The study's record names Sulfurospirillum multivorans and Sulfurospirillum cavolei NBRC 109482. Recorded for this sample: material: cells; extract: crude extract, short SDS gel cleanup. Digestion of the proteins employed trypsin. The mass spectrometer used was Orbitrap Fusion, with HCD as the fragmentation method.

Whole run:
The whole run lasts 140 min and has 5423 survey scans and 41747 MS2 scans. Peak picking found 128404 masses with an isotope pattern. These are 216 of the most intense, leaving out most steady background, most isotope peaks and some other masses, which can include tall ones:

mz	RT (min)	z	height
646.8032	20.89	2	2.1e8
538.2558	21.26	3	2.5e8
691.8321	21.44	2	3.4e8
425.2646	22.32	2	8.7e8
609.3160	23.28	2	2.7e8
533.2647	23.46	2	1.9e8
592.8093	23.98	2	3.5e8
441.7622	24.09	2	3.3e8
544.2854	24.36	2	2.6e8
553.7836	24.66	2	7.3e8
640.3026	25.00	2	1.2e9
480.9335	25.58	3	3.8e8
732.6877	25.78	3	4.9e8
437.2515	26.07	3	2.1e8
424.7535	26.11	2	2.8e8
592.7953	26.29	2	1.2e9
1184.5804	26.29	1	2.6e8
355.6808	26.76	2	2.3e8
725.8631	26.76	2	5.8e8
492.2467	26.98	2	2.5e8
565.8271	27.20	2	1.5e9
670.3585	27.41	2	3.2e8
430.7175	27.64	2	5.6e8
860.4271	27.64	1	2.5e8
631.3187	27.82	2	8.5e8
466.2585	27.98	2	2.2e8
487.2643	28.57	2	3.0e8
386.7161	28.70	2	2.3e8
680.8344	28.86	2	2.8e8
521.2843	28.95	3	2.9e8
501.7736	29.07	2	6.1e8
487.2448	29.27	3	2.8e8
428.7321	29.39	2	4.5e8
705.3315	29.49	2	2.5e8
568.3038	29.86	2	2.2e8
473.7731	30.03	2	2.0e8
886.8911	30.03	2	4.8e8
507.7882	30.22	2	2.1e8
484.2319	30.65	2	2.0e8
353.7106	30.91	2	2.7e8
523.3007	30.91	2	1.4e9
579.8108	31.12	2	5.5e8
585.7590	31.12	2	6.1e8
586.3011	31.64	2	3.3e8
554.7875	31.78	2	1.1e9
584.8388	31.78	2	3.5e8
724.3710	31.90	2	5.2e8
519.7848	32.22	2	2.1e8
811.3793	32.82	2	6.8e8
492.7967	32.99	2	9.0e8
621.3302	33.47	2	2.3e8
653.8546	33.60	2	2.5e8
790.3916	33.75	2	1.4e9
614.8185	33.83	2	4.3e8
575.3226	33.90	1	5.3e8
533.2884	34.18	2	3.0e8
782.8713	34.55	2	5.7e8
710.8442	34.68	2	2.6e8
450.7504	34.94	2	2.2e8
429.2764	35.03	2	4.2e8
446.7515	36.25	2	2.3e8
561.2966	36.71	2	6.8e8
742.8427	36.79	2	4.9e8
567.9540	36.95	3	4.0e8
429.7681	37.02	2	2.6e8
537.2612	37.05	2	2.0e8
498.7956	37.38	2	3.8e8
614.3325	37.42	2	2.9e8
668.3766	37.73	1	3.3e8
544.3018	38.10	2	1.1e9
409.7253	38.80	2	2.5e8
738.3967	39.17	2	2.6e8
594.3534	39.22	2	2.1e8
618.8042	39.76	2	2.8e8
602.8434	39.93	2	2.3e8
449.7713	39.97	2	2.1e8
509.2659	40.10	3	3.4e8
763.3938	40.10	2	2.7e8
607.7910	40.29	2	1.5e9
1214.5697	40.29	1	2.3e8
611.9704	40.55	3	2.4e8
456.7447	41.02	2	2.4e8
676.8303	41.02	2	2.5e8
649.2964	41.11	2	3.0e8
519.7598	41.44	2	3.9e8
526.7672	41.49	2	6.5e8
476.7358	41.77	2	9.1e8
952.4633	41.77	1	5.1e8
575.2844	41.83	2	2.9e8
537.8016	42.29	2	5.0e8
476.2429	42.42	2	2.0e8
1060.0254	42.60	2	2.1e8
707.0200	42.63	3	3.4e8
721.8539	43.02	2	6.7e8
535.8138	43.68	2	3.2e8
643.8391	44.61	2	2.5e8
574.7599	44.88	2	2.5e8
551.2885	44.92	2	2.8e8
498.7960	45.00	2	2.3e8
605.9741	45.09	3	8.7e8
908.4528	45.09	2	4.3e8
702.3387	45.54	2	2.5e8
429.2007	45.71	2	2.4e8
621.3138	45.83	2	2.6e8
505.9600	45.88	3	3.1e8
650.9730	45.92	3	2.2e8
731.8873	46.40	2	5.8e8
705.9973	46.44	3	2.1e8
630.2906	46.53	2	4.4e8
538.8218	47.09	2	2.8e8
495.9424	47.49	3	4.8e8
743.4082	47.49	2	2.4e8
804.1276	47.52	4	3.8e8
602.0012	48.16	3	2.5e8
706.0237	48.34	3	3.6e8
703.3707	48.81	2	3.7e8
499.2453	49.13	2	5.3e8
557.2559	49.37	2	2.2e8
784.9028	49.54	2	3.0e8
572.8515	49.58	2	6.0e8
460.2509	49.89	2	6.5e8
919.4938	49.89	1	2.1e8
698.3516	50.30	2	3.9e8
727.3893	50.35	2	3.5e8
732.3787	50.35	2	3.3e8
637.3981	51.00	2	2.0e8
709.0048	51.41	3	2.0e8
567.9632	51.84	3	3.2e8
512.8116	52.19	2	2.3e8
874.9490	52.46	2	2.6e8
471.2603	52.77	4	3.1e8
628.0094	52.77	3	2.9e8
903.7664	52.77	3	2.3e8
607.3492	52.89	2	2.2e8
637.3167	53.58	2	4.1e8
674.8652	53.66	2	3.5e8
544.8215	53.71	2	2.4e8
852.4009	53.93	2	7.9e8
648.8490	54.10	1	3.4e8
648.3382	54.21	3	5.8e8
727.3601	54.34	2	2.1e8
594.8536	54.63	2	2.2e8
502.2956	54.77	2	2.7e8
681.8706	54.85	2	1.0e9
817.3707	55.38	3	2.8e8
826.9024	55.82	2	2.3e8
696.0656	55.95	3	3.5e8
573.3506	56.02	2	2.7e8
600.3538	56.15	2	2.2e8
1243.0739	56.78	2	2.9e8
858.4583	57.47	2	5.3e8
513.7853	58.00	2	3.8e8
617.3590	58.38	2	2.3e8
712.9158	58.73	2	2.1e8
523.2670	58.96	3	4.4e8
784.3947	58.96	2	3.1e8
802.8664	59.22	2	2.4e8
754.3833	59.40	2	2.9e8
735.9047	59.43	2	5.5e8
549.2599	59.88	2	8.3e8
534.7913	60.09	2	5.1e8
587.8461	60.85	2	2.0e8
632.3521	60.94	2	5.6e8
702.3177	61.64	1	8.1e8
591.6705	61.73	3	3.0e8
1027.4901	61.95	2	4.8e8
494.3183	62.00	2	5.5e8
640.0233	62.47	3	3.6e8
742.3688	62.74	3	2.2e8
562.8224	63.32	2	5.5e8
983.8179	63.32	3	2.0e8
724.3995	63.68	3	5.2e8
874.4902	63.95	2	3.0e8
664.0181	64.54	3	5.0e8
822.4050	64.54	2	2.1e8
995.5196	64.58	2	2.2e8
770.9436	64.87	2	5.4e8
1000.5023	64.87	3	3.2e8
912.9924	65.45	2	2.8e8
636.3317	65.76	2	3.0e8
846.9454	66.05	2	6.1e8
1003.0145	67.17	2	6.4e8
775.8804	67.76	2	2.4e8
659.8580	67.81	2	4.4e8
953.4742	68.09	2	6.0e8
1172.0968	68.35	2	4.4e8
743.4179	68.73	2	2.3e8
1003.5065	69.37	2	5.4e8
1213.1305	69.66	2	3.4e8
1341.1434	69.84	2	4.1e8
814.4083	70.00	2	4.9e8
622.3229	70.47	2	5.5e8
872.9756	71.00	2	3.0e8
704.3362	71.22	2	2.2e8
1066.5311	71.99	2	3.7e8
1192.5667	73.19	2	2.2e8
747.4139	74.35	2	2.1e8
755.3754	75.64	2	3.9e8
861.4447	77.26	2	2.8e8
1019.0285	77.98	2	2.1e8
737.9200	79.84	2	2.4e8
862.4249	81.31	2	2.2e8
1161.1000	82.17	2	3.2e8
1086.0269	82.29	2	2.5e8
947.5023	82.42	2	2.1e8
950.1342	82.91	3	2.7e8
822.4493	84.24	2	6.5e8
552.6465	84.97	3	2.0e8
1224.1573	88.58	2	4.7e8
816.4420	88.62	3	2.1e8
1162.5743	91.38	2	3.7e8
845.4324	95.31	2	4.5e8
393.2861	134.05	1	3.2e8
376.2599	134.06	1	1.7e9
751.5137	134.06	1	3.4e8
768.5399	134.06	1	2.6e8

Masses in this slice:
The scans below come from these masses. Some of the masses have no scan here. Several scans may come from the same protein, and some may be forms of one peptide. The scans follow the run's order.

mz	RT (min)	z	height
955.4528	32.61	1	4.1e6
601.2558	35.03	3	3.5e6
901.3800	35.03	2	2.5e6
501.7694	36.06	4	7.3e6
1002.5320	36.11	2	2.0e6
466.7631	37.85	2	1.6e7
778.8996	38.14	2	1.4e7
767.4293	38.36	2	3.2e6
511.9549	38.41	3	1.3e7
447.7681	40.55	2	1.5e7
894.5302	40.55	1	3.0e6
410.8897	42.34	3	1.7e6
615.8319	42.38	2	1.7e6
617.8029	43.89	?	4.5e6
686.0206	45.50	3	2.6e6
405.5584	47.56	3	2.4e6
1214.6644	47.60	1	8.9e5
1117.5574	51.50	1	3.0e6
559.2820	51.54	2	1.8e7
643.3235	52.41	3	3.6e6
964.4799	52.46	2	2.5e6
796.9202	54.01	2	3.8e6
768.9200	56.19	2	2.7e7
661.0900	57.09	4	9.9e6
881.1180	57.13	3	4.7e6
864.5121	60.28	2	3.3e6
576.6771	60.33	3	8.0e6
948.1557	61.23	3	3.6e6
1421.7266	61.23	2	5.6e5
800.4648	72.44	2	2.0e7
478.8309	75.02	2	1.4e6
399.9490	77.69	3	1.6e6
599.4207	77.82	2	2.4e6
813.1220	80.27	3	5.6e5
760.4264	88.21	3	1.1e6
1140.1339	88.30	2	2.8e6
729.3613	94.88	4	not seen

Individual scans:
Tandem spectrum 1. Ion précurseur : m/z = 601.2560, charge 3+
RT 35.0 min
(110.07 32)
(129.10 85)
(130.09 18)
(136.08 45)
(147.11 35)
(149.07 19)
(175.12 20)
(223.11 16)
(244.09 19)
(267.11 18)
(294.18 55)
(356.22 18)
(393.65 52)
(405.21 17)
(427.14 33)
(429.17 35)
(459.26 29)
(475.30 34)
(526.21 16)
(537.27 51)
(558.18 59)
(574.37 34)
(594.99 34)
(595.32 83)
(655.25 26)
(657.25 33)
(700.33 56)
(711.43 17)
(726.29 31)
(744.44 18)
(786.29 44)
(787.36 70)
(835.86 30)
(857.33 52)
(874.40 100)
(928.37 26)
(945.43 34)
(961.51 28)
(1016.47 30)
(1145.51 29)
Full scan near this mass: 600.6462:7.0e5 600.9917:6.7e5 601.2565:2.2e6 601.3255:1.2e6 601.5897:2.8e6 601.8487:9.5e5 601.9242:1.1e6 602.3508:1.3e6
Fragment assignments: y1 147.11; y2 294.18; y4 537.27; y5 700.33; y6 787.36; y7 874.40; y8 945.43; y9 1016.47; y10 1145.51; y14++ 835.86; b4 558.18; b5 657.25; b6 786.29; b6++ 393.65; b7 857.33; b7++ 429.17; b8 928.37; y1-H2O 129.10; y1-NH3 130.09; y3-H2O 405.21; int(NE) 244.09; int(EH) 267.11; int(C[Carbamidomethyl]EH) 427.14; int(C[Carbamidomethyl]EHV) 526.21; immonium H 110.07; immonium Y 136.08
Top candidate: MC[Carbamidomethyl]EHVEAASSYNEFK
Posterior probability: 0.99
From: histidine kinase (SMUL_0766, A0AA86AJT9)

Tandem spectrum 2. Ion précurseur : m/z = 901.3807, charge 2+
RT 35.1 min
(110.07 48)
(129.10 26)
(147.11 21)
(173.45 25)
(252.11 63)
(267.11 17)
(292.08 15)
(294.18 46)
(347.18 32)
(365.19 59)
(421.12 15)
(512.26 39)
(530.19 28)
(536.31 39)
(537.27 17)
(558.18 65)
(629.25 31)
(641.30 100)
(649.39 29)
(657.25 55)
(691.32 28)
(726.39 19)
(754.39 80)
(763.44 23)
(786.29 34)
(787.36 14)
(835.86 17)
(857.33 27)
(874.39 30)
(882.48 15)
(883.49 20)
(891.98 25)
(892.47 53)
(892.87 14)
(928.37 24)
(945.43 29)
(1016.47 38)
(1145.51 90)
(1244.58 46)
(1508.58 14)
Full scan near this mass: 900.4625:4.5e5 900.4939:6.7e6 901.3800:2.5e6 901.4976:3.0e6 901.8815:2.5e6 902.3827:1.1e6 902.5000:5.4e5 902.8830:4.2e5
Same neutral mass as scan 1, in a different charge state and at about the same time. Recurring here: scan 1's y2, y4, y6, y7, y8, y9, y10 and y14++.
Fragment assignments: y1 147.11; y2 294.18; y4 537.27; y6 787.36; y7 874.39; y8 945.43; y9 1016.47; y10 1145.51; y11 1244.58; y12++ 691.32; y14++ 835.86; b2 292.08; b3 421.12; b4 558.18; b5 657.25; b6 786.29; b7 857.33; b8 928.37; b13 1508.58; y1-H2O 129.10; a4 530.19; a5 629.25; prec-NH3++ 892.87; int(EH) 267.11; immonium H 110.07
Top candidate: MC[Carbamidomethyl]EHVEAASSYNEFK
Posterior probability: 0.99
From: histidine kinase (SMUL_0766, A0AA86AJT9)

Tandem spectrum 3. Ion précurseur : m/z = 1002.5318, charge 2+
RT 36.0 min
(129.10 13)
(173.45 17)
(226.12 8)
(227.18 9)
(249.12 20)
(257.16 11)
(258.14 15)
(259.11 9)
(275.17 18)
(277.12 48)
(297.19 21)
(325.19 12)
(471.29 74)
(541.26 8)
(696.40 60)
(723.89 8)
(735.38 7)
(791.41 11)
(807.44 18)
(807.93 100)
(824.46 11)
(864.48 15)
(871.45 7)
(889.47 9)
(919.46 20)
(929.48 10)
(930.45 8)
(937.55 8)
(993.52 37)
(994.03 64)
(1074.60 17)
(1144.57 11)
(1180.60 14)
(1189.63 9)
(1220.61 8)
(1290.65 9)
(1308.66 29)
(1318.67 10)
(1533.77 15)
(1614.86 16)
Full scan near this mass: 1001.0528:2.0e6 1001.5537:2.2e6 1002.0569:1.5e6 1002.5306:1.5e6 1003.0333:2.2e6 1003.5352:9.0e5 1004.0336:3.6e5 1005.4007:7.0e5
Fragment assignments: y2 275.17; y4 471.29; y6 696.40; y7 824.46; y8 937.55; y9 1074.60; y10 1189.63; y11 1318.67; y12++ 723.89; y14 1614.86; y14++ 807.93; y15++ 864.48; b2 277.12; b8 930.45; b10 1180.60; b11 1308.66; b13 1533.77; b16++ 929.48; y1-H2O 129.10; y2-H2O 257.16; y2-NH3 258.14; y7-NH3 807.44; b2-H2O 259.11; b11-H2O 1290.65; a2 249.12; prec-H2O++ 993.52; prec-NH3++ 994.03; int(QP) 226.12; int(PAK) 297.19; int(QPV) 325.19; int(PAKED) 541.26
Top candidate: EFLPAKEDHIQPQPVQK
Posterior probability: 0.99
From: histidine kinase (SMUL_0766, A0AA86AJT9)

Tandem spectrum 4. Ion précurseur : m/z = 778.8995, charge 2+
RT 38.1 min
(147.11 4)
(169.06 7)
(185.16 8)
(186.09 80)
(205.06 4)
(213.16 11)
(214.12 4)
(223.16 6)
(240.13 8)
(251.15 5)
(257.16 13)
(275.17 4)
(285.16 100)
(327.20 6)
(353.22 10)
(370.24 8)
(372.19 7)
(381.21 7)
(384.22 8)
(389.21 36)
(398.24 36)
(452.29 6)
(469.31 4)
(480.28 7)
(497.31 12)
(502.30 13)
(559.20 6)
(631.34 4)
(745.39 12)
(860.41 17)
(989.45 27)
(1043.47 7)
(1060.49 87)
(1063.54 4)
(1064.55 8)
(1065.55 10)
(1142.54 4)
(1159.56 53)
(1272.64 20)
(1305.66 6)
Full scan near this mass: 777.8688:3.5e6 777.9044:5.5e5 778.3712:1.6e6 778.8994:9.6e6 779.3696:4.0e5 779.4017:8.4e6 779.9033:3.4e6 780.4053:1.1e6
Fragment assignments: y1 147.11; y2 275.17; y3 389.21; y4 502.30; y5 631.34; y6 745.39; y7 860.41; y8 989.45; y9 1060.49; y10 1159.56; y11 1272.64; b2 186.09; b3 285.16; b4 398.24; b5 497.31; y3-NH3 372.19; y9-NH3 1043.47; y10-NH3 1142.54; b2-NH3 169.06; b4-NH3 381.21; b5-NH3 480.28; a3 257.16; a4 370.24; a5 469.31; int(VL-CO) 185.16; int(VL) 213.16; int(NV) 214.12; int(NVL) 327.20
Top candidate: ANVLVAEDNEINQK
Posterior probability: 0.99
From: histidine kinase (SMUL_0766, A0AA86AJT9)

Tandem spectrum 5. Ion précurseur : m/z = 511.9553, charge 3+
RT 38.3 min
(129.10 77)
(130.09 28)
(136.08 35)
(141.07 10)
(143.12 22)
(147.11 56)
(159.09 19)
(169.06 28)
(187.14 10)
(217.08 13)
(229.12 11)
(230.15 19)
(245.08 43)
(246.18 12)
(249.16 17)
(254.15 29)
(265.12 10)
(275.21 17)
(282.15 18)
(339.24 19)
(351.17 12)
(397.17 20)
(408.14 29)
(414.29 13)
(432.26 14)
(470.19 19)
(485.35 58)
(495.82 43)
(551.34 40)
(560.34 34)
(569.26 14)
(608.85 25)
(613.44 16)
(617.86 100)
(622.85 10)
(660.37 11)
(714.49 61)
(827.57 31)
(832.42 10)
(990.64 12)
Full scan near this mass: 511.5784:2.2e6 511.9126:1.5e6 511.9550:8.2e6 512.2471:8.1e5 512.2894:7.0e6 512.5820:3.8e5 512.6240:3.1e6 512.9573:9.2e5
Fragment assignments: y1 147.11; y2 275.21; y4 485.35; y5 613.44; y6 714.49; y7 827.57; y7++ 414.29; y8 990.64; y8++ 495.82; y9++ 560.34; y10++ 617.86; y1-H2O 129.10; y1-NH3 130.09; y9-H2O++ 551.34; y10-H2O++ 608.85; b2-H2O 169.06; b3-H2O 282.15; b4-H2O 397.17; int(DE-CO) 217.08; int(LD) 229.12; int(TK) 230.15; int(DE) 245.08; int(KPI) 339.24; int(DEY) 408.14; immonium Y 136.08
Top candidate: EGLDEYITKPIKK
Posterior probability: 0.99
From: histidine kinase (SMUL_0766, A0AA86AJT9)

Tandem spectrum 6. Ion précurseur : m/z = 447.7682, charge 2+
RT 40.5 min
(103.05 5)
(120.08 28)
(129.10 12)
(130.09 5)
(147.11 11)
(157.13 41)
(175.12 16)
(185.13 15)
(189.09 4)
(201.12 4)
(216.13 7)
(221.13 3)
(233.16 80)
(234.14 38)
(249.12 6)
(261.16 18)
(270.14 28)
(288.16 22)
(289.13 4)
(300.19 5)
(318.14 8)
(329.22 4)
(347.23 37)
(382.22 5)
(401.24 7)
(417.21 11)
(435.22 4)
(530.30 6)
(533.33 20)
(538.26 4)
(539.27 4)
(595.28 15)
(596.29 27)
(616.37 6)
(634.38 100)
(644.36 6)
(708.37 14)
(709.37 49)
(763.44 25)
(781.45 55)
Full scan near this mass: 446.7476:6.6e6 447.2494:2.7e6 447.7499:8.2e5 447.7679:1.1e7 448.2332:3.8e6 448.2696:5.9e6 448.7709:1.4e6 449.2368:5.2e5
Fragment assignments: y1 147.11; y2 234.14; y3 347.23; y5 533.33; y6 634.38; y7 781.45; b2 261.16; y1-H2O 129.10; y1-NH3 130.09; y2-H2O 216.13; y3-H2O 329.22; y6-H2O 616.37; y7-H2O 763.44; y7-H2O++ 382.22; b5-H2O 530.30; a2 233.16; int(TS) 189.09; int(LS) 201.12; int(FT-CO) 221.13; int(FT) 249.12; int(TSV-H2O) 270.14; int(TSV) 288.16; int(SVL) 300.19; int(TSVL) 401.24; int(FTSV) 435.22; immonium F 120.08
Top candidate: IFTSVLSK
Posterior probability: 0.99
From: histidine kinase (SMUL_0766, A0AA86AJT9)

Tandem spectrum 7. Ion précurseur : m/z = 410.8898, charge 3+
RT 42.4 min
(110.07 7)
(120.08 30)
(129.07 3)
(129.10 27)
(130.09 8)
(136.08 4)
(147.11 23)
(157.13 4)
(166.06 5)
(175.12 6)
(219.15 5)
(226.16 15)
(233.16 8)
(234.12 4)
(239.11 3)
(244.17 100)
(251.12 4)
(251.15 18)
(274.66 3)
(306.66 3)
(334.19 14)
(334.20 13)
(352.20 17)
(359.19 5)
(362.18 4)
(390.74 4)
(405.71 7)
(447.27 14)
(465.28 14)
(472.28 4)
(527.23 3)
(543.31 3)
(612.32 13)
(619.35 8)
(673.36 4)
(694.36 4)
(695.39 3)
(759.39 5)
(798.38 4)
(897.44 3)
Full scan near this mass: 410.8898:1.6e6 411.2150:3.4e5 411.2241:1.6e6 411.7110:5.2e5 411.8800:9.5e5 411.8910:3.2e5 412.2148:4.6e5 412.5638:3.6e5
Fragment assignments: y1 147.11; y2 244.17; y3 359.19; y4 472.28; y5 619.35; b2 251.15; b3 352.20; b4 465.28; b5 612.32; b5++ 306.66; b6 759.39; y1-H2O 129.10; y1-NH3 130.09; y2-H2O 226.16; b3-H2O 334.19; b4-H2O 447.27; b6-CH4SO 695.39; int(HT) 239.11; immonium H 110.07; immonium F 120.08
Top candidate: IHTIM[Oxidation]FIDPK
Posterior probability: 0.99
From: histidine kinase (SMUL_0766, A0AA86AJT9)

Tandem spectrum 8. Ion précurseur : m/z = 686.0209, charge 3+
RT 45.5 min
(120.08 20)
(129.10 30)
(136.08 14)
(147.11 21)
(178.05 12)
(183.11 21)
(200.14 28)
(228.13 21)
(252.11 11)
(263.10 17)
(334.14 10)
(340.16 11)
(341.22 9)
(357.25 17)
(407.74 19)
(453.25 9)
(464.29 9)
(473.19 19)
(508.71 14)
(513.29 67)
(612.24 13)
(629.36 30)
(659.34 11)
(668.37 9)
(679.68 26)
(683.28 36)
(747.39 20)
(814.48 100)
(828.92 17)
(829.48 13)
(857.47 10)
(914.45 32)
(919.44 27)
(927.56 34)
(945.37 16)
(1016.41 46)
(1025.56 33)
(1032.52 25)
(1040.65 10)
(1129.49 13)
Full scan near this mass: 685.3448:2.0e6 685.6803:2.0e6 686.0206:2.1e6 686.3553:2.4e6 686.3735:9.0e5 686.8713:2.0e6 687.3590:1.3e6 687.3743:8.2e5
Fragment assignments: y1 147.11; y7 814.48; y7++ 407.74; y8 927.56; y8++ 464.29; y9 1040.65; b2 252.11; b6 612.24; b7 683.28; b9 945.37; b9++ 473.19; b10 1016.41; b10++ 508.71; b11 1129.49; y1-H2O 129.10; int(FD) 263.10; int(AFD) 334.14; int(PNQ) 340.16; int(LPNQ) 453.25; int(PNQISK) 668.37; immonium F 120.08
Top candidate: NHDSSAAFDAILPNQISKK
Posterior probability: 0.90
From: histidine kinase (SMUL_0766, A0AA86AJT9)

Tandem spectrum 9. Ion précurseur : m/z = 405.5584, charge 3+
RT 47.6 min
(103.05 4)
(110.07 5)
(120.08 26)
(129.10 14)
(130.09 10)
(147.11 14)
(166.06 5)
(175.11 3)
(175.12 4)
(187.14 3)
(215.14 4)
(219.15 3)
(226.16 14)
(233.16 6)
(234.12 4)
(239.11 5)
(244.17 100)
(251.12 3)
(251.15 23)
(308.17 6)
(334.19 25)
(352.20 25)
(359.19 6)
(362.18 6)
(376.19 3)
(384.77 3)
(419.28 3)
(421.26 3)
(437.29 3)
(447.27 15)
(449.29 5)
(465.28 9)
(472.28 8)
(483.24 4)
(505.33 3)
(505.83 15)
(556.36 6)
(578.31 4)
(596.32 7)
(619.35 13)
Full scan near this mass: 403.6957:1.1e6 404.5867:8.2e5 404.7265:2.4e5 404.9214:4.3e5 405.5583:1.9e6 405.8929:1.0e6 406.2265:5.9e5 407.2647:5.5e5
Relative to scan 7, the neutral mass is about 15.99 Da lighter. The peaks in common include that scan's b2, b3, b4, y1, y2, y3, y4 and y5. Shifted by that mass: scan 7's b5 to 596.32.
Fragment assignments: y1 147.11; y2 244.17; y3 359.19; y4 472.28; y5 619.35; b2 251.15; b3 352.20; b4 465.28; b5 596.32; y1-H2O 129.10; y1-NH3 130.09; y2-H2O 226.16; b3-H2O 334.19; b4-H2O 447.27; b5-H2O 578.31; a4 437.29; int(TI-CO) 187.14; int(TI) 215.14; int(HT) 239.11; int(FID) 376.19; int(HTIM) 483.24; immonium H 110.07; immonium F 120.08
Top candidate: IHTIMFIDPK
Posterior probability: 0.99
From: histidine kinase (SMUL_0766, A0AA86AJT9)

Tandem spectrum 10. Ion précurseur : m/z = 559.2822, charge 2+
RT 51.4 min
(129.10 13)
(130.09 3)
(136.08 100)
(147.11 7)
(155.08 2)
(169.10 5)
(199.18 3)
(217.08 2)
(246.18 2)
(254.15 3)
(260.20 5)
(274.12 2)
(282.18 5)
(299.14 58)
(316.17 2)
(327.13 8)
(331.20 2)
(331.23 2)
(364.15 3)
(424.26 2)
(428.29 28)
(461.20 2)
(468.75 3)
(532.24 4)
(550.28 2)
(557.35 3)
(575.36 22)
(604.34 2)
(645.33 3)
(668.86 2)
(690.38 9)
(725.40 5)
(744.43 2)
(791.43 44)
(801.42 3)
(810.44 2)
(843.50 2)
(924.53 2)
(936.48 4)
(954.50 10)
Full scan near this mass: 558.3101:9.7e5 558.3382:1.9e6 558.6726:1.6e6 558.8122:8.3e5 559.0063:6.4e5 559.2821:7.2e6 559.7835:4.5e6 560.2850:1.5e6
Fragment assignments: y1 147.11; y2 260.20; y3 331.23; y4 428.29; y5 575.36; y6 690.38; y7 791.43; y8 954.50; b2 327.13; y1-H2O 129.10; y1-NH3 130.09; y8-H2O 936.48; y8-H2O++ 468.75; a2 299.14; prec-H2O++ 550.28; int(PA) 169.10; int(TD) 217.08; int(PAL) 282.18; int(FPA) 316.17; int(TDF) 364.15; int(TDFP) 461.20; immonium Y 136.08
Top candidate: YYTDFPALK
Posterior probability: 0.99
From: histidine kinase (SMUL_0766, A0AA86AJT9)

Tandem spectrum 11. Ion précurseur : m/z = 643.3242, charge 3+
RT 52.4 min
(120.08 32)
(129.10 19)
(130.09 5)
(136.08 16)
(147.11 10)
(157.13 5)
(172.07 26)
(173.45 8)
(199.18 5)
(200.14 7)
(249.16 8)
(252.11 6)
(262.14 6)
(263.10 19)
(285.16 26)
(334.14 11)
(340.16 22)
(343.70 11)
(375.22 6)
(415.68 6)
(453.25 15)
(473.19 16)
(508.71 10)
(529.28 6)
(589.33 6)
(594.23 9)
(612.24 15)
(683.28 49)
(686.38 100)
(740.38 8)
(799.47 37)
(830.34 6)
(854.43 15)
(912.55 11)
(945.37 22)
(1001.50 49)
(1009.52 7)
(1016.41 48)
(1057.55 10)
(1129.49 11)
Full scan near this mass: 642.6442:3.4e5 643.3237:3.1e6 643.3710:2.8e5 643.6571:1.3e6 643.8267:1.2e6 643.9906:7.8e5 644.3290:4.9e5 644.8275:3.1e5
Compared with scan 8, this peptide measures about 128.09 Da lighter. Recurring here: that scan's b6, b7, b9, b9++, b10, b10++, b11 and y1. Shifted by that mass, divided by the ion's charge: that scan's y7 to 686.38 (y6 here), y7++ to 343.70 (y6++ here), y8 to 799.47 (y7 here), y9 to 912.55 (y8 here).
Fragment assignments: y1 147.11; y5 589.33; y6 686.38; y6++ 343.70; y7 799.47; y8 912.55; b2 252.11; b6 612.24; b7 683.28; b8 830.34; b8++ 415.68; b9 945.37; b9++ 473.19; b10 1016.41; b10++ 508.71; b11 1129.49; y1-H2O 129.10; y1-NH3 130.09; b6-H2O 594.23; int(FD) 263.10; int(AFD) 334.14; int(PNQ) 340.16; int(LPNQ) 453.25; immonium F 120.08
Top candidate: NHDSSAAFDAILPNQISK
Posterior probability: 0.99
From: histidine kinase (SMUL_0766, A0AA86AJT9)

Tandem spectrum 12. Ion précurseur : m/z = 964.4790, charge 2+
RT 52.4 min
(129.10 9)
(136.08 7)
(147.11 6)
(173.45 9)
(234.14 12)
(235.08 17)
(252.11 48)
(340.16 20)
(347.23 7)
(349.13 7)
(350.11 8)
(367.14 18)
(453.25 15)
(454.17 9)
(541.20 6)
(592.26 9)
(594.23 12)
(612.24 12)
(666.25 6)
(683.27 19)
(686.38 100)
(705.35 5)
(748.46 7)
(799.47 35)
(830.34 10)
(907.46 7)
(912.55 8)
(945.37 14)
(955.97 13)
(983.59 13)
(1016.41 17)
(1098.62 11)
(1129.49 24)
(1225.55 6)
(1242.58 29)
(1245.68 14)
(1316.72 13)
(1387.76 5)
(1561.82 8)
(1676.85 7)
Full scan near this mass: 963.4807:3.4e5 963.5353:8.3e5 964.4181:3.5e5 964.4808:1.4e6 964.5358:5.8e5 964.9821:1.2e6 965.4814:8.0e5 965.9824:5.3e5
The same neutral mass as scan 11, at another charge and at about the same time. Shared peaks include scan 11's b8, b9, b10, b11, y1, y6, y7 and y8.
Fragment assignments: y1 147.11; y2 234.14; y3 347.23; y6 686.38; y7 799.47; y8 912.55; y9 983.59; y10 1098.62; y11 1245.68; y12 1316.72; y13 1387.76; y15 1561.82; y16 1676.85; y17++ 907.46; b2 252.11; b3 367.14; b4 454.17; b5 541.20; b6 612.24; b7 683.27; b8 830.34; b9 945.37; b10 1016.41; b11 1129.49; b12 1242.58; y1-H2O 129.10; b2-NH3 235.08; b3-H2O 349.13; b3-NH3 350.11; b6-H2O 594.23; b7-NH3 666.25; b12-NH3 1225.55; prec-NH3++ 955.97; int(PNQ) 340.16; int(LPNQ) 453.25
Top candidate: NHDSSAAFDAILPNQISK
Posterior probability: 0.99
From: histidine kinase (SMUL_0766, A0AA86AJT9)

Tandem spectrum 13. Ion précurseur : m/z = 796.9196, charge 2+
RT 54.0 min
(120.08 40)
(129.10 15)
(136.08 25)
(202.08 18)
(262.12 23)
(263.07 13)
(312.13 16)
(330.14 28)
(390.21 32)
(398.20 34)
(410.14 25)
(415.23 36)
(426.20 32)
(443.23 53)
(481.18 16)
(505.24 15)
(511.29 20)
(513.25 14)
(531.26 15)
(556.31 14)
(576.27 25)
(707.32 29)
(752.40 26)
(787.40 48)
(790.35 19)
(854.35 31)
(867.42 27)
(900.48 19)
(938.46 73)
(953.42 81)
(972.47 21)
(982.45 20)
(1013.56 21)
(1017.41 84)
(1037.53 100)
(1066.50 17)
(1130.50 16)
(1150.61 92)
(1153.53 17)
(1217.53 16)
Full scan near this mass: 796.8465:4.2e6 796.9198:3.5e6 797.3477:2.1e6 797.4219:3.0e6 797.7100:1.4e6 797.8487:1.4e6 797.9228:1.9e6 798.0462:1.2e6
Fragment assignments: y6 752.40; y7 867.42; y8 938.46; y9 1037.53; y10 1150.61; b4 330.14; b5 443.23; b6 556.31; y1-H2O 129.10; b4-H2O 312.13; b5-NH3 426.20; a5 415.23; int(YNNL) 505.24; immonium Y 136.08
Top candidate: AGSNIIVADYNNLTK
Posterior probability: 0.90
From: histidine kinase (SMUL_0766, A0AA86AJT9)

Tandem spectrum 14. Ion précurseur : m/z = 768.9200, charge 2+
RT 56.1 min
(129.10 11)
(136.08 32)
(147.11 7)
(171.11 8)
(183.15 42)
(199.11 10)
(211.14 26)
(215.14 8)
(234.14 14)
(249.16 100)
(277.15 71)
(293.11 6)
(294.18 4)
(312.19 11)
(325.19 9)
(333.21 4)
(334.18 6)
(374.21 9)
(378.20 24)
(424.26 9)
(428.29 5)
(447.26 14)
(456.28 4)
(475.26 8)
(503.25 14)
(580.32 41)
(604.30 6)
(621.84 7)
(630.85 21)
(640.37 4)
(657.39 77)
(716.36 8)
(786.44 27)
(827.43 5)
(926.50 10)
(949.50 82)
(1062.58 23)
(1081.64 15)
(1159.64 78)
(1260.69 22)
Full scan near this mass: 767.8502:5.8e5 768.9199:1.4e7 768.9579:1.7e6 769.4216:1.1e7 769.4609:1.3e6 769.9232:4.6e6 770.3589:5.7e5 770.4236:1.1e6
Fragment assignments: y1 147.11; y2 234.14; y3 333.21; y4 447.26; y6 657.39; y7 786.44; y8 949.50; y9 1062.58; y10 1159.64; y10++ 580.32; y11 1260.69; y11++ 630.85; b2 277.15; b3 378.20; b4 475.26; y1-H2O 129.10; y6-NH3 640.37; y11-H2O++ 621.84; a2 249.16; int(TP-CO) 171.11; int(PI-CO) 183.15; int(TP) 199.11; int(PI) 211.14; int(IT) 215.14; int(YE) 293.11; int(ITP-H2O) 294.18; int(ITP) 312.19; int(PIN) 325.19; int(PIY) 374.21; int(PINV) 424.26; int(PIYE) 503.25; immonium Y 136.08
Top candidate: YITPIYEPINVSK
Posterior probability: 0.99
From: histidine kinase (SMUL_0766, A0AA86AJT9)

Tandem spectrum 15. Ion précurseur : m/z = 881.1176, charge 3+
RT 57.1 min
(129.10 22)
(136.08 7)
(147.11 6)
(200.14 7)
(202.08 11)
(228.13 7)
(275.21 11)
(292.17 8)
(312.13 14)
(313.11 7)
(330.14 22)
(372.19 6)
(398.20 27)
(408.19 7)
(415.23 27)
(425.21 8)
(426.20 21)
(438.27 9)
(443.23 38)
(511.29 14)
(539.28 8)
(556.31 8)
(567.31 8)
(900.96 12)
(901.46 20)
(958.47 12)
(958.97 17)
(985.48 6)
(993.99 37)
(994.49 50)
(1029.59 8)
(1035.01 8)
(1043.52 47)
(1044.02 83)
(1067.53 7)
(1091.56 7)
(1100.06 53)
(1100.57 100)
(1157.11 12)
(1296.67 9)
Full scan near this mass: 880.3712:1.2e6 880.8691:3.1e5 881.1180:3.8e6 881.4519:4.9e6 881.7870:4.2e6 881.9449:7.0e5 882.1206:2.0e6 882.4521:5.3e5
Relative to scan 13, the neutral mass is about 1048.51 Da heavier. Recurring here: scan 13's b4, b5 and b6.
Fragment assignments: y1 147.11; y2 275.21; y3 438.27; y4 567.31; y8 1067.53; y10 1296.67; y14++ 900.96; y15++ 958.47; y16++ 993.99; y17++ 1043.52; y18++ 1100.06; b4 330.14; b5 443.23; b6 556.31; y1-H2O 129.10; y16-NH3++ 985.48; y17-NH3++ 1035.01; y18-NH3++ 1091.56; b4-H2O 312.13; b4-NH3 313.11; b5-H2O 425.21; b5-NH3 426.20; b6-NH3 539.28; a5 415.23; int(NI-CO) 200.14; int(SN) 202.08; int(NI) 228.13; int(YK) 292.17; int(GSNI) 372.19; immonium Y 136.08; y14++ M+1 901.46; y15++ M+1 958.97; y16++ M+1 994.49; y17++ M+1 1044.02; y18++ M+1 1100.57
Top candidate: AGSNIIVADYNNLTKEELEEYKK
Posterior probability: 0.99
From: histidine kinase (SMUL_0766, A0AA86AJT9)

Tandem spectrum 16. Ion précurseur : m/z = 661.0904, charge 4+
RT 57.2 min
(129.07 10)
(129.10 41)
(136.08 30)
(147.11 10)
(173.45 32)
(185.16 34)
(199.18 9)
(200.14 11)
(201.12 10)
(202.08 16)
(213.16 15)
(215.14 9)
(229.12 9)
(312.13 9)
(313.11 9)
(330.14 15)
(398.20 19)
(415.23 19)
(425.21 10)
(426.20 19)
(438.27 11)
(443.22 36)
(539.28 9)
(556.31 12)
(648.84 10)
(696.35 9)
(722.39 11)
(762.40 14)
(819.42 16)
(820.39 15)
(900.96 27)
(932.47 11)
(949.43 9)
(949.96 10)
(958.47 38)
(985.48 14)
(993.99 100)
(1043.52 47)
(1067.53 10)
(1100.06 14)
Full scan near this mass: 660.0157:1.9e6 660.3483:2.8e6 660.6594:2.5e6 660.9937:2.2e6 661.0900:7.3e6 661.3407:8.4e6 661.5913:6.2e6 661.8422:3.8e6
The same neutral mass as scan 15, in a different charge state and at about the same time. Recurring here: that scan's y1, y3, y8, y14++, y15++, y16++, y17++ and y18++.
Fragment assignments: y1 147.11; y3 438.27; y5 696.35; y8 1067.53; y10++ 648.84; y12++ 762.40; y13++ 819.42; y14++ 900.96; y15++ 958.47; y16++ 993.99; y17++ 1043.52; y18++ 1100.06; b2 129.07; b4 330.14; b5 443.22; b6 556.31; y1-H2O 129.10; y15-NH3++ 949.96; y16-NH3++ 985.48; b4-H2O 312.13; b4-NH3 313.11; b5-H2O 425.21; b5-NH3 426.20; b6-NH3 539.28; a5 415.23; int(IV-CO) 185.16; int(SN) 202.08; int(IV) 213.16; int(LT) 215.14; immonium Y 136.08
Top candidate: AGSNIIVADYNNLTKEELEEYKK
Posterior probability: 0.99
From: histidine kinase (SMUL_0766, A0AA86AJT9)

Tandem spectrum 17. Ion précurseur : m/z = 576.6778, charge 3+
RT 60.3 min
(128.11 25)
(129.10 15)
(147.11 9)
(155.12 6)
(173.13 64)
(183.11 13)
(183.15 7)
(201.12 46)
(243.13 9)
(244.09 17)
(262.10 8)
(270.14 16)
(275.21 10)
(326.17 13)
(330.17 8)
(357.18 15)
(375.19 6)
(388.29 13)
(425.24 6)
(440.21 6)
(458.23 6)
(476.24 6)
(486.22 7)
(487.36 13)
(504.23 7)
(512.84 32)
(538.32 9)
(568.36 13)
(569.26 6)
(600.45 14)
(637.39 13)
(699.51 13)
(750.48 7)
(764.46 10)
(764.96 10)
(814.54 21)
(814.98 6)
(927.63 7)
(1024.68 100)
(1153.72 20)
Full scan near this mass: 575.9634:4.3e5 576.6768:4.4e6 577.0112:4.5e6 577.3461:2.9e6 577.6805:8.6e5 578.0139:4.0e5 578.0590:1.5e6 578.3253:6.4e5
Fragment assignments: y1 147.11; y2 275.21; y3 388.29; y4 487.36; y5 600.45; y6 699.51; y7 814.54; y8 927.63; y9 1024.68; y9++ 512.84; y10 1153.72; y14++ 764.46; y15++ 814.98; b2 201.12; b4 375.19; y1-H2O 129.10; y10-H2O++ 568.36; b2-H2O 183.11; b3-H2O 270.14; b4-H2O 357.18; a2 173.13; int(LE) 243.13; int(SSS-H2O) 244.09; int(SSS) 262.10; int(PLD) 326.17; int(SLE) 330.17; int(PLDV) 425.24; int(PLDVL) 538.32; int(PLDVLV) 637.39; y14++ M+1 764.96
Top candidate: VTSSSLEPLDVLVLKK
Posterior probability: 0.99
From: histidine kinase (SMUL_0766, A0AA86AJT9)

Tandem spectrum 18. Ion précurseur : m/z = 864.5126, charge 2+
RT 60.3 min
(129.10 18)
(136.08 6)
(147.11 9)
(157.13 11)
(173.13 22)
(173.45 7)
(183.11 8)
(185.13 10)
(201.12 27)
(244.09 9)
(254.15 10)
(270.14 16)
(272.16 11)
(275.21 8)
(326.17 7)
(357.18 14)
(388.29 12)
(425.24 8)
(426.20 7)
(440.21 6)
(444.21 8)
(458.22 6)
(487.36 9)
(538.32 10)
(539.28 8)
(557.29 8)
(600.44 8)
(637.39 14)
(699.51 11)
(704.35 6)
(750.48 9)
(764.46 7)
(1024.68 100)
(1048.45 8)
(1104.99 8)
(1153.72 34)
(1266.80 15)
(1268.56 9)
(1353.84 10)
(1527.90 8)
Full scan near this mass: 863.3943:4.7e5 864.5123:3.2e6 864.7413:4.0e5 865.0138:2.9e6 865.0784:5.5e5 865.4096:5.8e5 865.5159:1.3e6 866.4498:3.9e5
Same neutral mass as scan 17, in a different charge state and at about the same time. Shared peaks include scan 17's y2, y3, y4, y5, y6, y9, y10 and y14++.
Fragment assignments: y1 147.11; y2 275.21; y3 388.29; y4 487.36; y5 600.44; y6 699.51; y9 1024.68; y10 1153.72; y11 1266.80; y12 1353.84; y14 1527.90; y14++ 764.46; b2 201.12; b7 704.35; y1-H2O 129.10; b2-H2O 183.11; b3-H2O 270.14; b4-H2O 357.18; b5-H2O 444.21; b6-H2O 557.29; a2 173.13; int(PLD) 326.17; int(PLDV) 425.24; int(PLDVL) 538.32; int(PLDVLV) 637.39
Top candidate: VTSSSLEPLDVLVLKK
Posterior probability: 0.99
From: histidine kinase (SMUL_0766, A0AA86AJT9)

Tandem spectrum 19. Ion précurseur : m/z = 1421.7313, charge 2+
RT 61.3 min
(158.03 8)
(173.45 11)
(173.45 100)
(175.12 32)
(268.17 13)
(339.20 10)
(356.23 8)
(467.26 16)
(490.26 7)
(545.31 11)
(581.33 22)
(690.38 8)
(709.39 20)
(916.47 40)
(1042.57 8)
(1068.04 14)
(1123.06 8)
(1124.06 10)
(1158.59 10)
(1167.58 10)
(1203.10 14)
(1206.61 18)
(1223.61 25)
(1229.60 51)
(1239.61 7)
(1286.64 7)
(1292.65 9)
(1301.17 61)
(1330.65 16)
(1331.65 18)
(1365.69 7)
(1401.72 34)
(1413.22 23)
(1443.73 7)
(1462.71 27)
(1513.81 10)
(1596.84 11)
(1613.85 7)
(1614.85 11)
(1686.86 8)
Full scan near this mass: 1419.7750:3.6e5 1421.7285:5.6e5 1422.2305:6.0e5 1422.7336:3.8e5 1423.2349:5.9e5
Fragment assignments: y1 175.12; y4 490.26; y6 690.38; y8 916.47; y11 1229.60; y12 1330.65; y13 1443.73; b6 581.33; b7 709.39; b10 1042.57; b12 1286.64; b15 1613.85; y20-NH3++ 1123.06; b20-H2O++ 1068.04; prec-NH3++ 1413.22; int(PVA) 268.17; int(PVAA) 339.20; int(PVAAQ) 467.26; y12 M+1 1331.65; b15 M+1 1614.85
Top candidate: IEPVAAQPVHDELLTPSEPELSISDR
Posterior probability: 0.90
From: histidine kinase (SMUL_0766, A0AA86AJT9)

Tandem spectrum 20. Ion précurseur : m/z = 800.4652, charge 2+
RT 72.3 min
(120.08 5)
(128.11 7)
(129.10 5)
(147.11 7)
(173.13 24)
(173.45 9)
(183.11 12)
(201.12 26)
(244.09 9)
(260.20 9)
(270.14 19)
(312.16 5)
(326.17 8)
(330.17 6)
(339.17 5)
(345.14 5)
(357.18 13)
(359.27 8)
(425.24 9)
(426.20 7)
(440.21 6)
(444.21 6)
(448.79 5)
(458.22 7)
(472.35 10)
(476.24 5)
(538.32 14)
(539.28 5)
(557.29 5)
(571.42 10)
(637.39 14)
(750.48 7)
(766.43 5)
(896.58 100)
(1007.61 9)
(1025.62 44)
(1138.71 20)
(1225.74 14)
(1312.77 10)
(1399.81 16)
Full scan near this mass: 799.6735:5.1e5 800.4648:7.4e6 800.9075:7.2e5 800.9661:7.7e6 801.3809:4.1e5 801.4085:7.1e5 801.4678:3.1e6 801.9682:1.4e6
Compared with scan 18, the neutral mass is about 128.09 Da lighter. Recurring here: scan 18's b2 and y1. Moved by the same mass: scan 18's y3 to 260.20 (y2 here), y4 to 359.27 (y3 here), y5 to 472.35 (y4 here), y6 to 571.42 (y5 here), y9 to 896.58 (y8 here).
Fragment assignments: y1 147.11; y2 260.20; y3 359.27; y4 472.35; y5 571.42; y8 896.58; y8++ 448.79; y9 1025.62; y10 1138.71; y11 1225.74; y12 1312.77; y13 1399.81; b2 201.12; y1-H2O 129.10; y9-H2O 1007.61; b2-H2O 183.11; b3-H2O 270.14; b4-H2O 357.18; b5-H2O 444.21; b6-H2O 557.29; a2 173.13; int(SLE-H2O) 312.16; int(PLD) 326.17; int(SLE) 330.17; int(PLDV) 425.24; int(PLDVL) 538.32; int(PLDVLV) 637.39
Top candidate: VTSSSLEPLDVLVLK
Posterior probability: 0.99
From: histidine kinase (SMUL_0766, A0AA86AJT9)

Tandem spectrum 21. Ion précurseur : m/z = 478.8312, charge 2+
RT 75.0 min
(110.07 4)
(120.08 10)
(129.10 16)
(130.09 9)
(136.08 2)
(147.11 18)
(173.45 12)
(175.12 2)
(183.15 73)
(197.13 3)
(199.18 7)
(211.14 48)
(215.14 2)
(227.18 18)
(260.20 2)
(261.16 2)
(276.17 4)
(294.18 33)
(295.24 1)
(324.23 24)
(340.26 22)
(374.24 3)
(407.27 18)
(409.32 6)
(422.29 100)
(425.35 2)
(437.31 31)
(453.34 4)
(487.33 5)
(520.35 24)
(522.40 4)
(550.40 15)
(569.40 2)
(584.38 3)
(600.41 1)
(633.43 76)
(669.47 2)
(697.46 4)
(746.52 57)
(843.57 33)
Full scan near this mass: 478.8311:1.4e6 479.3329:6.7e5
Fragment assignments: y1 147.11; y2 294.18; y3 407.27; y4 520.35; y5 633.43; y6 746.52; y7 843.57; y7++ 422.29; b2 211.14; b3 324.23; b4 437.31; b5 550.40; y1-H2O 129.10; y1-NH3 130.09; y2-H2O 276.17; a2 183.15; a4 409.32; a5 522.40; int(II-CO) 199.18; int(II) 227.18; int(IF) 261.16; int(IIL) 340.26; int(LIF) 374.24; int(IILI) 453.34; int(ILIF) 487.33; int(PIILIF) 697.46; immonium F 120.08
Top candidate: LPIILIFK
Posterior probability: 0.50
Alternative assignments: LPILLIFK, 0.50
Mass alone cannot separate the I and L versions.
From: histidine kinase (SMUL_0766, A0AA86AJT9)

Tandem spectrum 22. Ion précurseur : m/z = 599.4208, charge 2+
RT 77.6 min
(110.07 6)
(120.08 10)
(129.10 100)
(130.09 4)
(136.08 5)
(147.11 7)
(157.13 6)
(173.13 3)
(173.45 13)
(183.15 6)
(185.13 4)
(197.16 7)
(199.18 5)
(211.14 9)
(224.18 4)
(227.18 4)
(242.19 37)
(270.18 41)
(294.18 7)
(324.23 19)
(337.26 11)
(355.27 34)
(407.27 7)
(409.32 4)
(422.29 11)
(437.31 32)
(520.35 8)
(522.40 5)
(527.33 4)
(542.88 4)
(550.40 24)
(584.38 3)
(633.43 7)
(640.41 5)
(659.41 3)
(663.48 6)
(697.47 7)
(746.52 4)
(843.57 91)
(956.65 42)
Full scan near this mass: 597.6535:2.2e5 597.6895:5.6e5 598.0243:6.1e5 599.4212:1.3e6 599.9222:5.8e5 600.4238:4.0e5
Fragment assignments: y1 147.11; y2 294.18; y3 407.27; y4 520.35; y5 633.43; y6 746.52; y7 843.57; y7++ 422.29; y8 956.65; y9++ 542.88; b2 242.19; b3 355.27; y1-H2O 129.10; y1-NH3 130.09; b2-H2O 224.18; b3-H2O 337.26; int(LP-CO) 183.15; int(II-CO) 199.18; int(LP) 211.14; int(II) 227.18; int(LPI) 324.23; int(LPII) 437.31; int(PIILI) 550.40; int(PIILIF) 697.47; immonium F 120.08
Top candidate: IKLPIILIFK
Posterior probability: 0.50
Alternative assignments: IKLPILLIFK, 0.50
Mass alone cannot separate the I and L versions.
From: histidine kinase (SMUL_0766, A0AA86AJT9)

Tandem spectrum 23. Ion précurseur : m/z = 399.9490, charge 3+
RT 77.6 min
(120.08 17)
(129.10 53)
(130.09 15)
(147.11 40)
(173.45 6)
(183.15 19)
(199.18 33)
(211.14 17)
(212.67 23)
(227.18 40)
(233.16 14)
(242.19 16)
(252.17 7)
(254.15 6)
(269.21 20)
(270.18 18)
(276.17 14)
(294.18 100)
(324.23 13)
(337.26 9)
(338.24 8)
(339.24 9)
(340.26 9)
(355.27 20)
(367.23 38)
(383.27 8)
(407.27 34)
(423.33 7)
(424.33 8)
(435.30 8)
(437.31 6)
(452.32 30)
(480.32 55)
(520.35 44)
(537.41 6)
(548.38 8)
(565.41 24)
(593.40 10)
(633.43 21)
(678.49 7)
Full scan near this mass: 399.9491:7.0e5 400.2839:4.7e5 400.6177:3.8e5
Fragment assignments: y1 147.11; y2 294.18; y3 407.27; y4 520.35; y5 633.43; b2 242.19; b3 355.27; b4 452.32; b5 565.41; b6 678.49; y1-H2O 129.10; y1-NH3 130.09; y2-H2O 276.17; b3-H2O 337.26; b3-NH3 338.24; b4-NH3 435.30; b5-NH3 548.38; a4 424.33; a5 537.41; int(LP-CO) 183.15; int(II-CO) 199.18; int(LP) 211.14; int(II) 227.18; int(LPI) 324.23; int(KLP) 339.24; int(IIL) 340.26; int(LPII) 437.31; immonium F 120.08
Top candidate: IKLPIILIFK
Posterior probability: 0.50
Alternative assignments: IKLPILLIFK, 0.50
Mass alone cannot separate the I and L versions.
From: histidine kinase (SMUL_0766, A0AA86AJT9)

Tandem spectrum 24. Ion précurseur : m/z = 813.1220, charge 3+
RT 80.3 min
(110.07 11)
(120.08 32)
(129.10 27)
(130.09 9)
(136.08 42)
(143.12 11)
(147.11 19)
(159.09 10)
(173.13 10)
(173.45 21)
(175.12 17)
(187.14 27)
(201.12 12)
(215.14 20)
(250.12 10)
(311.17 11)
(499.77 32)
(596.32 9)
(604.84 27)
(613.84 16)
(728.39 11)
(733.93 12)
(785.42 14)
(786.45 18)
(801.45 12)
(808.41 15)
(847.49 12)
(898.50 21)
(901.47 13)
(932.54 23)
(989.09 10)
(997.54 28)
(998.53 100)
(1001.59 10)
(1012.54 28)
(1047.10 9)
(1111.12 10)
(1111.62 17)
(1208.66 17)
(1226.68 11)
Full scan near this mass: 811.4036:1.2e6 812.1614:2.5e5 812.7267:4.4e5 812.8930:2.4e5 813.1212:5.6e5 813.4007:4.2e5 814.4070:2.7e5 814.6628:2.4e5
Fragment assignments: y1 175.12; y7 786.45; y8 901.47; y9 998.53; y9++ 499.77; b6 728.39; b7 785.42; b8 898.50; b9 1012.54; b11 1226.68; b11++ 613.84; b11-H2O 1208.66; b11-H2O++ 604.84; int(TL-CO) 187.14; int(TL) 215.14
Top candidate: RTLEDLGLNITIVPN[Deamidated]GLQALER at M+1
Posterior probability: 0.90
From: histidine kinase (SMUL_0766, A0AA86AJT9)

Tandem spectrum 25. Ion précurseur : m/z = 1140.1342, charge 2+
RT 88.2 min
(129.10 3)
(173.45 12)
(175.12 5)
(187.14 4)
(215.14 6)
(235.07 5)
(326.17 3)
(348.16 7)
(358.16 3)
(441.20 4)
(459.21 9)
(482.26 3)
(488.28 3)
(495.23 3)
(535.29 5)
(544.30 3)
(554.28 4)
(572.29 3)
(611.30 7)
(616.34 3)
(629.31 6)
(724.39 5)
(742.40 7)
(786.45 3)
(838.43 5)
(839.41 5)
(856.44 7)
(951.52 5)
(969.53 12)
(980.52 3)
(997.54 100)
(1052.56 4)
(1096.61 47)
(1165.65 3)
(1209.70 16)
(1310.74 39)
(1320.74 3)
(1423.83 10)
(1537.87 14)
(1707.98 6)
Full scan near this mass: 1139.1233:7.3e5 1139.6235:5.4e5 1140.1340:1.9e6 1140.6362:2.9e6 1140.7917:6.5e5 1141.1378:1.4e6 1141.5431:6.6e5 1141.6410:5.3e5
Fragment assignments: y1 175.12; y4 488.28; y5 616.34; y7 786.45; y9 997.54; y10 1096.61; y11 1209.70; y12 1310.74; y13 1423.83; y14 1537.87; y16 1707.98; b2 215.14; b4 459.21; b5 572.29; b6 629.31; b7 742.40; b8 856.44; b9 969.53; y9-NH3 980.52; b3-H2O 326.17; b4-H2O 441.20; b5-H2O 554.28; b6-H2O 611.30; b7-H2O 724.39; b8-H2O 838.43; b8-NH3 839.41; b9-H2O 951.52; b10-H2O 1052.56; b11-H2O 1165.65; a2 187.14; a5 544.30; int(LED) 358.16
Top candidate: TLEDLGLNITIVPNGLQALER
Posterior probability: 0.99
From: histidine kinase (SMUL_0766, A0AA86AJT9)

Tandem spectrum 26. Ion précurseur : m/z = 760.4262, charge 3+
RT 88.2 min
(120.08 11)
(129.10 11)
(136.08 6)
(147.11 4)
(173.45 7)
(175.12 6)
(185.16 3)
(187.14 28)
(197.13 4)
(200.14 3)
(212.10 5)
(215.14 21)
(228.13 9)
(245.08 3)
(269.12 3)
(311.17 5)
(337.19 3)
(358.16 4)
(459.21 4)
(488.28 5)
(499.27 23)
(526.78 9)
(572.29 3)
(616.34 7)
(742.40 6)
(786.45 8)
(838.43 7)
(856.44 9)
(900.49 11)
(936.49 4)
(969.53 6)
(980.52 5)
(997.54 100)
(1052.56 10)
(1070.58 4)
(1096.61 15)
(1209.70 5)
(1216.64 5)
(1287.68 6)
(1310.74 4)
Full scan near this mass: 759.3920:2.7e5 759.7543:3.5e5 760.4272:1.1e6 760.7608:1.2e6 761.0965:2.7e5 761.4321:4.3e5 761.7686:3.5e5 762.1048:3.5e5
Same neutral mass as scan 25, in a different charge state and at about the same time. Shared peaks include scan 25's y1, y4, y5, y7, y9, y10, y11 and y12.
Fragment assignments: y1 175.12; y4 488.28; y5 616.34; y7 786.45; y8 900.49; y9 997.54; y9++ 499.27; y10 1096.61; y11 1209.70; y12 1310.74; b2 215.14; b4 459.21; b5 572.29; b7 742.40; b8 856.44; b9 969.53; b10 1070.58; y9-NH3 980.52; b2-H2O 197.13; b8-H2O 838.43; b10-H2O 1052.56; a2 187.14; int(LN-CO) 200.14; int(PN) 212.10; int(LN) 228.13; int(ED) 245.08; int(PNG) 269.12; int(VPN) 311.17; int(LED) 358.16
Top candidate: TLEDLGLNITIVPNGLQALER
Posterior probability: 0.99
From: histidine kinase (SMUL_0766, A0AA86AJT9)

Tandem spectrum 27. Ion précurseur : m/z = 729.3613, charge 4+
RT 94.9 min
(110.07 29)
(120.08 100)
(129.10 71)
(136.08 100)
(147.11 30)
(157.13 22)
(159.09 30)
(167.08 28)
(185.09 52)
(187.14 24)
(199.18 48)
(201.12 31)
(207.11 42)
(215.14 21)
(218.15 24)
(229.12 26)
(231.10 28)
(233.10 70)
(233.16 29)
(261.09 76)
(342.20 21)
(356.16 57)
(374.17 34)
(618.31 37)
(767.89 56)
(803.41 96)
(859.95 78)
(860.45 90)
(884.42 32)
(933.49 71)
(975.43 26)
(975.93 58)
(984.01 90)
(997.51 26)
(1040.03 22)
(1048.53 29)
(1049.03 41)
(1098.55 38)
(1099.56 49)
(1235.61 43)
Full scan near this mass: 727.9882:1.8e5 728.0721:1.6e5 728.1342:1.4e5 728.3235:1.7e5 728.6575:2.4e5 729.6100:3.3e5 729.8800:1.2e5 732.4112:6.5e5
Fragment assignments: y1 147.11; y8 884.42; y9 997.51; y10 1098.55; y11 1235.61; y11++ 618.31; y13++ 767.89; y14++ 803.41; y15++ 859.95; y16++ 933.49; y17++ 984.01; y18++ 1048.53; b2 261.09; b3 374.17; y1-H2O 129.10; b3-H2O 356.16; a2 233.10; int(TI-CO) 187.14; int(LD-CO) 201.12; int(TI) 215.14; int(LD) 229.12; int(TE) 231.10; int(LLD) 342.20; immonium H 110.07; immonium F 120.08; immonium W 159.09; y15++ M+1 860.45; y18++ M+1 1049.03; y10 M+1 1099.56
Top candidate: EMLLDDTETFLAWIHTITEQHNAGK at M+1
Posterior probability: 0.99
From: histidine kinase (SMUL_0766, A0AA86AJT9)

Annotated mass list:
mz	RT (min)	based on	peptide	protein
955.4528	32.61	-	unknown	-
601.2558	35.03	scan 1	MC[Carbamidomethyl]EHVEAASSYNEFK	histidine kinase (A0AA86AJT9)
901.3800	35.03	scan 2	MC[Carbamidomethyl]EHVEAASSYNEFK	histidine kinase (A0AA86AJT9)
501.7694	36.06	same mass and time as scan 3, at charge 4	EFLPAKEDHIQPQPVQK	histidine kinase (A0AA86AJT9)
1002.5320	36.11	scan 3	EFLPAKEDHIQPQPVQK	histidine kinase (A0AA86AJT9)
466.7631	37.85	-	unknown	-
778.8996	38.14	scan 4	ANVLVAEDNEINQK	histidine kinase (A0AA86AJT9)
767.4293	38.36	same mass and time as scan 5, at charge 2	EGLDEYITKPIKK	histidine kinase (A0AA86AJT9)
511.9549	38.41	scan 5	EGLDEYITKPIKK	histidine kinase (A0AA86AJT9)
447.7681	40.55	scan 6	IFTSVLSK	histidine kinase (A0AA86AJT9)
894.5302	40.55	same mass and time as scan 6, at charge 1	IFTSVLSK	histidine kinase (A0AA86AJT9)
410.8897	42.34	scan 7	IHTIM[Oxidation]FIDPK	histidine kinase (A0AA86AJT9)
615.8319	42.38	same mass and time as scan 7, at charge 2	IHTIM[Oxidation]FIDPK	histidine kinase (A0AA86AJT9)
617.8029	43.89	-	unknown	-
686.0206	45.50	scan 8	NHDSSAAFDAILPNQISKK	histidine kinase (A0AA86AJT9)
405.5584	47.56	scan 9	IHTIMFIDPK	histidine kinase (A0AA86AJT9)
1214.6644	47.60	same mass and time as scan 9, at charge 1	IHTIMFIDPK	histidine kinase (A0AA86AJT9)
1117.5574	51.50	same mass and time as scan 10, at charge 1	YYTDFPALK	histidine kinase (A0AA86AJT9)
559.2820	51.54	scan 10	YYTDFPALK	histidine kinase (A0AA86AJT9)
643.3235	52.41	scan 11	NHDSSAAFDAILPNQISK	histidine kinase (A0AA86AJT9)
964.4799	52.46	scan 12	NHDSSAAFDAILPNQISK	histidine kinase (A0AA86AJT9)
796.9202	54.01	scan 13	AGSNIIVADYNNLTK	histidine kinase (A0AA86AJT9)
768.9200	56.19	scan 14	YITPIYEPINVSK	histidine kinase (A0AA86AJT9)
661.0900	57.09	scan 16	AGSNIIVADYNNLTKEELEEYKK	histidine kinase (A0AA86AJT9)
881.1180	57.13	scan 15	AGSNIIVADYNNLTKEELEEYKK	histidine kinase (A0AA86AJT9)
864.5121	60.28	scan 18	VTSSSLEPLDVLVLKK	histidine kinase (A0AA86AJT9)
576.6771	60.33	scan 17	VTSSSLEPLDVLVLKK	histidine kinase (A0AA86AJT9)
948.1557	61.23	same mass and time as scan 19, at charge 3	IEPVAAQPVHDELLTPSEPELSISDR	histidine kinase (A0AA86AJT9)
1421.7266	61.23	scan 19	IEPVAAQPVHDELLTPSEPELSISDR	histidine kinase (A0AA86AJT9)
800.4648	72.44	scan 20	VTSSSLEPLDVLVLK	histidine kinase (A0AA86AJT9)
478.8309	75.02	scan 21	LPIILIFK (I or L uncertain)	histidine kinase (A0AA86AJT9)
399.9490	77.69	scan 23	IKLPIILIFK (I or L uncertain)	histidine kinase (A0AA86AJT9)
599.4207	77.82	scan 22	IKLPIILIFK (I or L uncertain)	histidine kinase (A0AA86AJT9)
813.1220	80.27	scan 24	RTLEDLGLNITIVPN[Deamidated]GLQALER at M+1	histidine kinase (A0AA86AJT9)
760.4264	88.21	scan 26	TLEDLGLNITIVPNGLQALER	histidine kinase (A0AA86AJT9)
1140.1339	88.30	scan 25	TLEDLGLNITIVPNGLQALER	histidine kinase (A0AA86AJT9)
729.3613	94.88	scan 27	EMLLDDTETFLAWIHTITEQHNAGK at M+1	histidine kinase (A0AA86AJT9)

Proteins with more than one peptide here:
- Scans 1, 2, 3, 4, 5, 6, 7, 8, 9, 10, 11, 12, 13, 14, 15, 16, 17, 18, 19, 20, 21, 22, 23, 24, 25, 26 and 27: 20 peptides of histidine kinase (SMUL_0766, A0AA86AJT9). These scans cover residues 663-671, 677-709, 723-735, 745-761, 770-783, 787-808, 867-879, 915-956, 963-985, 1001-1035 and 1038-1056 of its 1066 residues.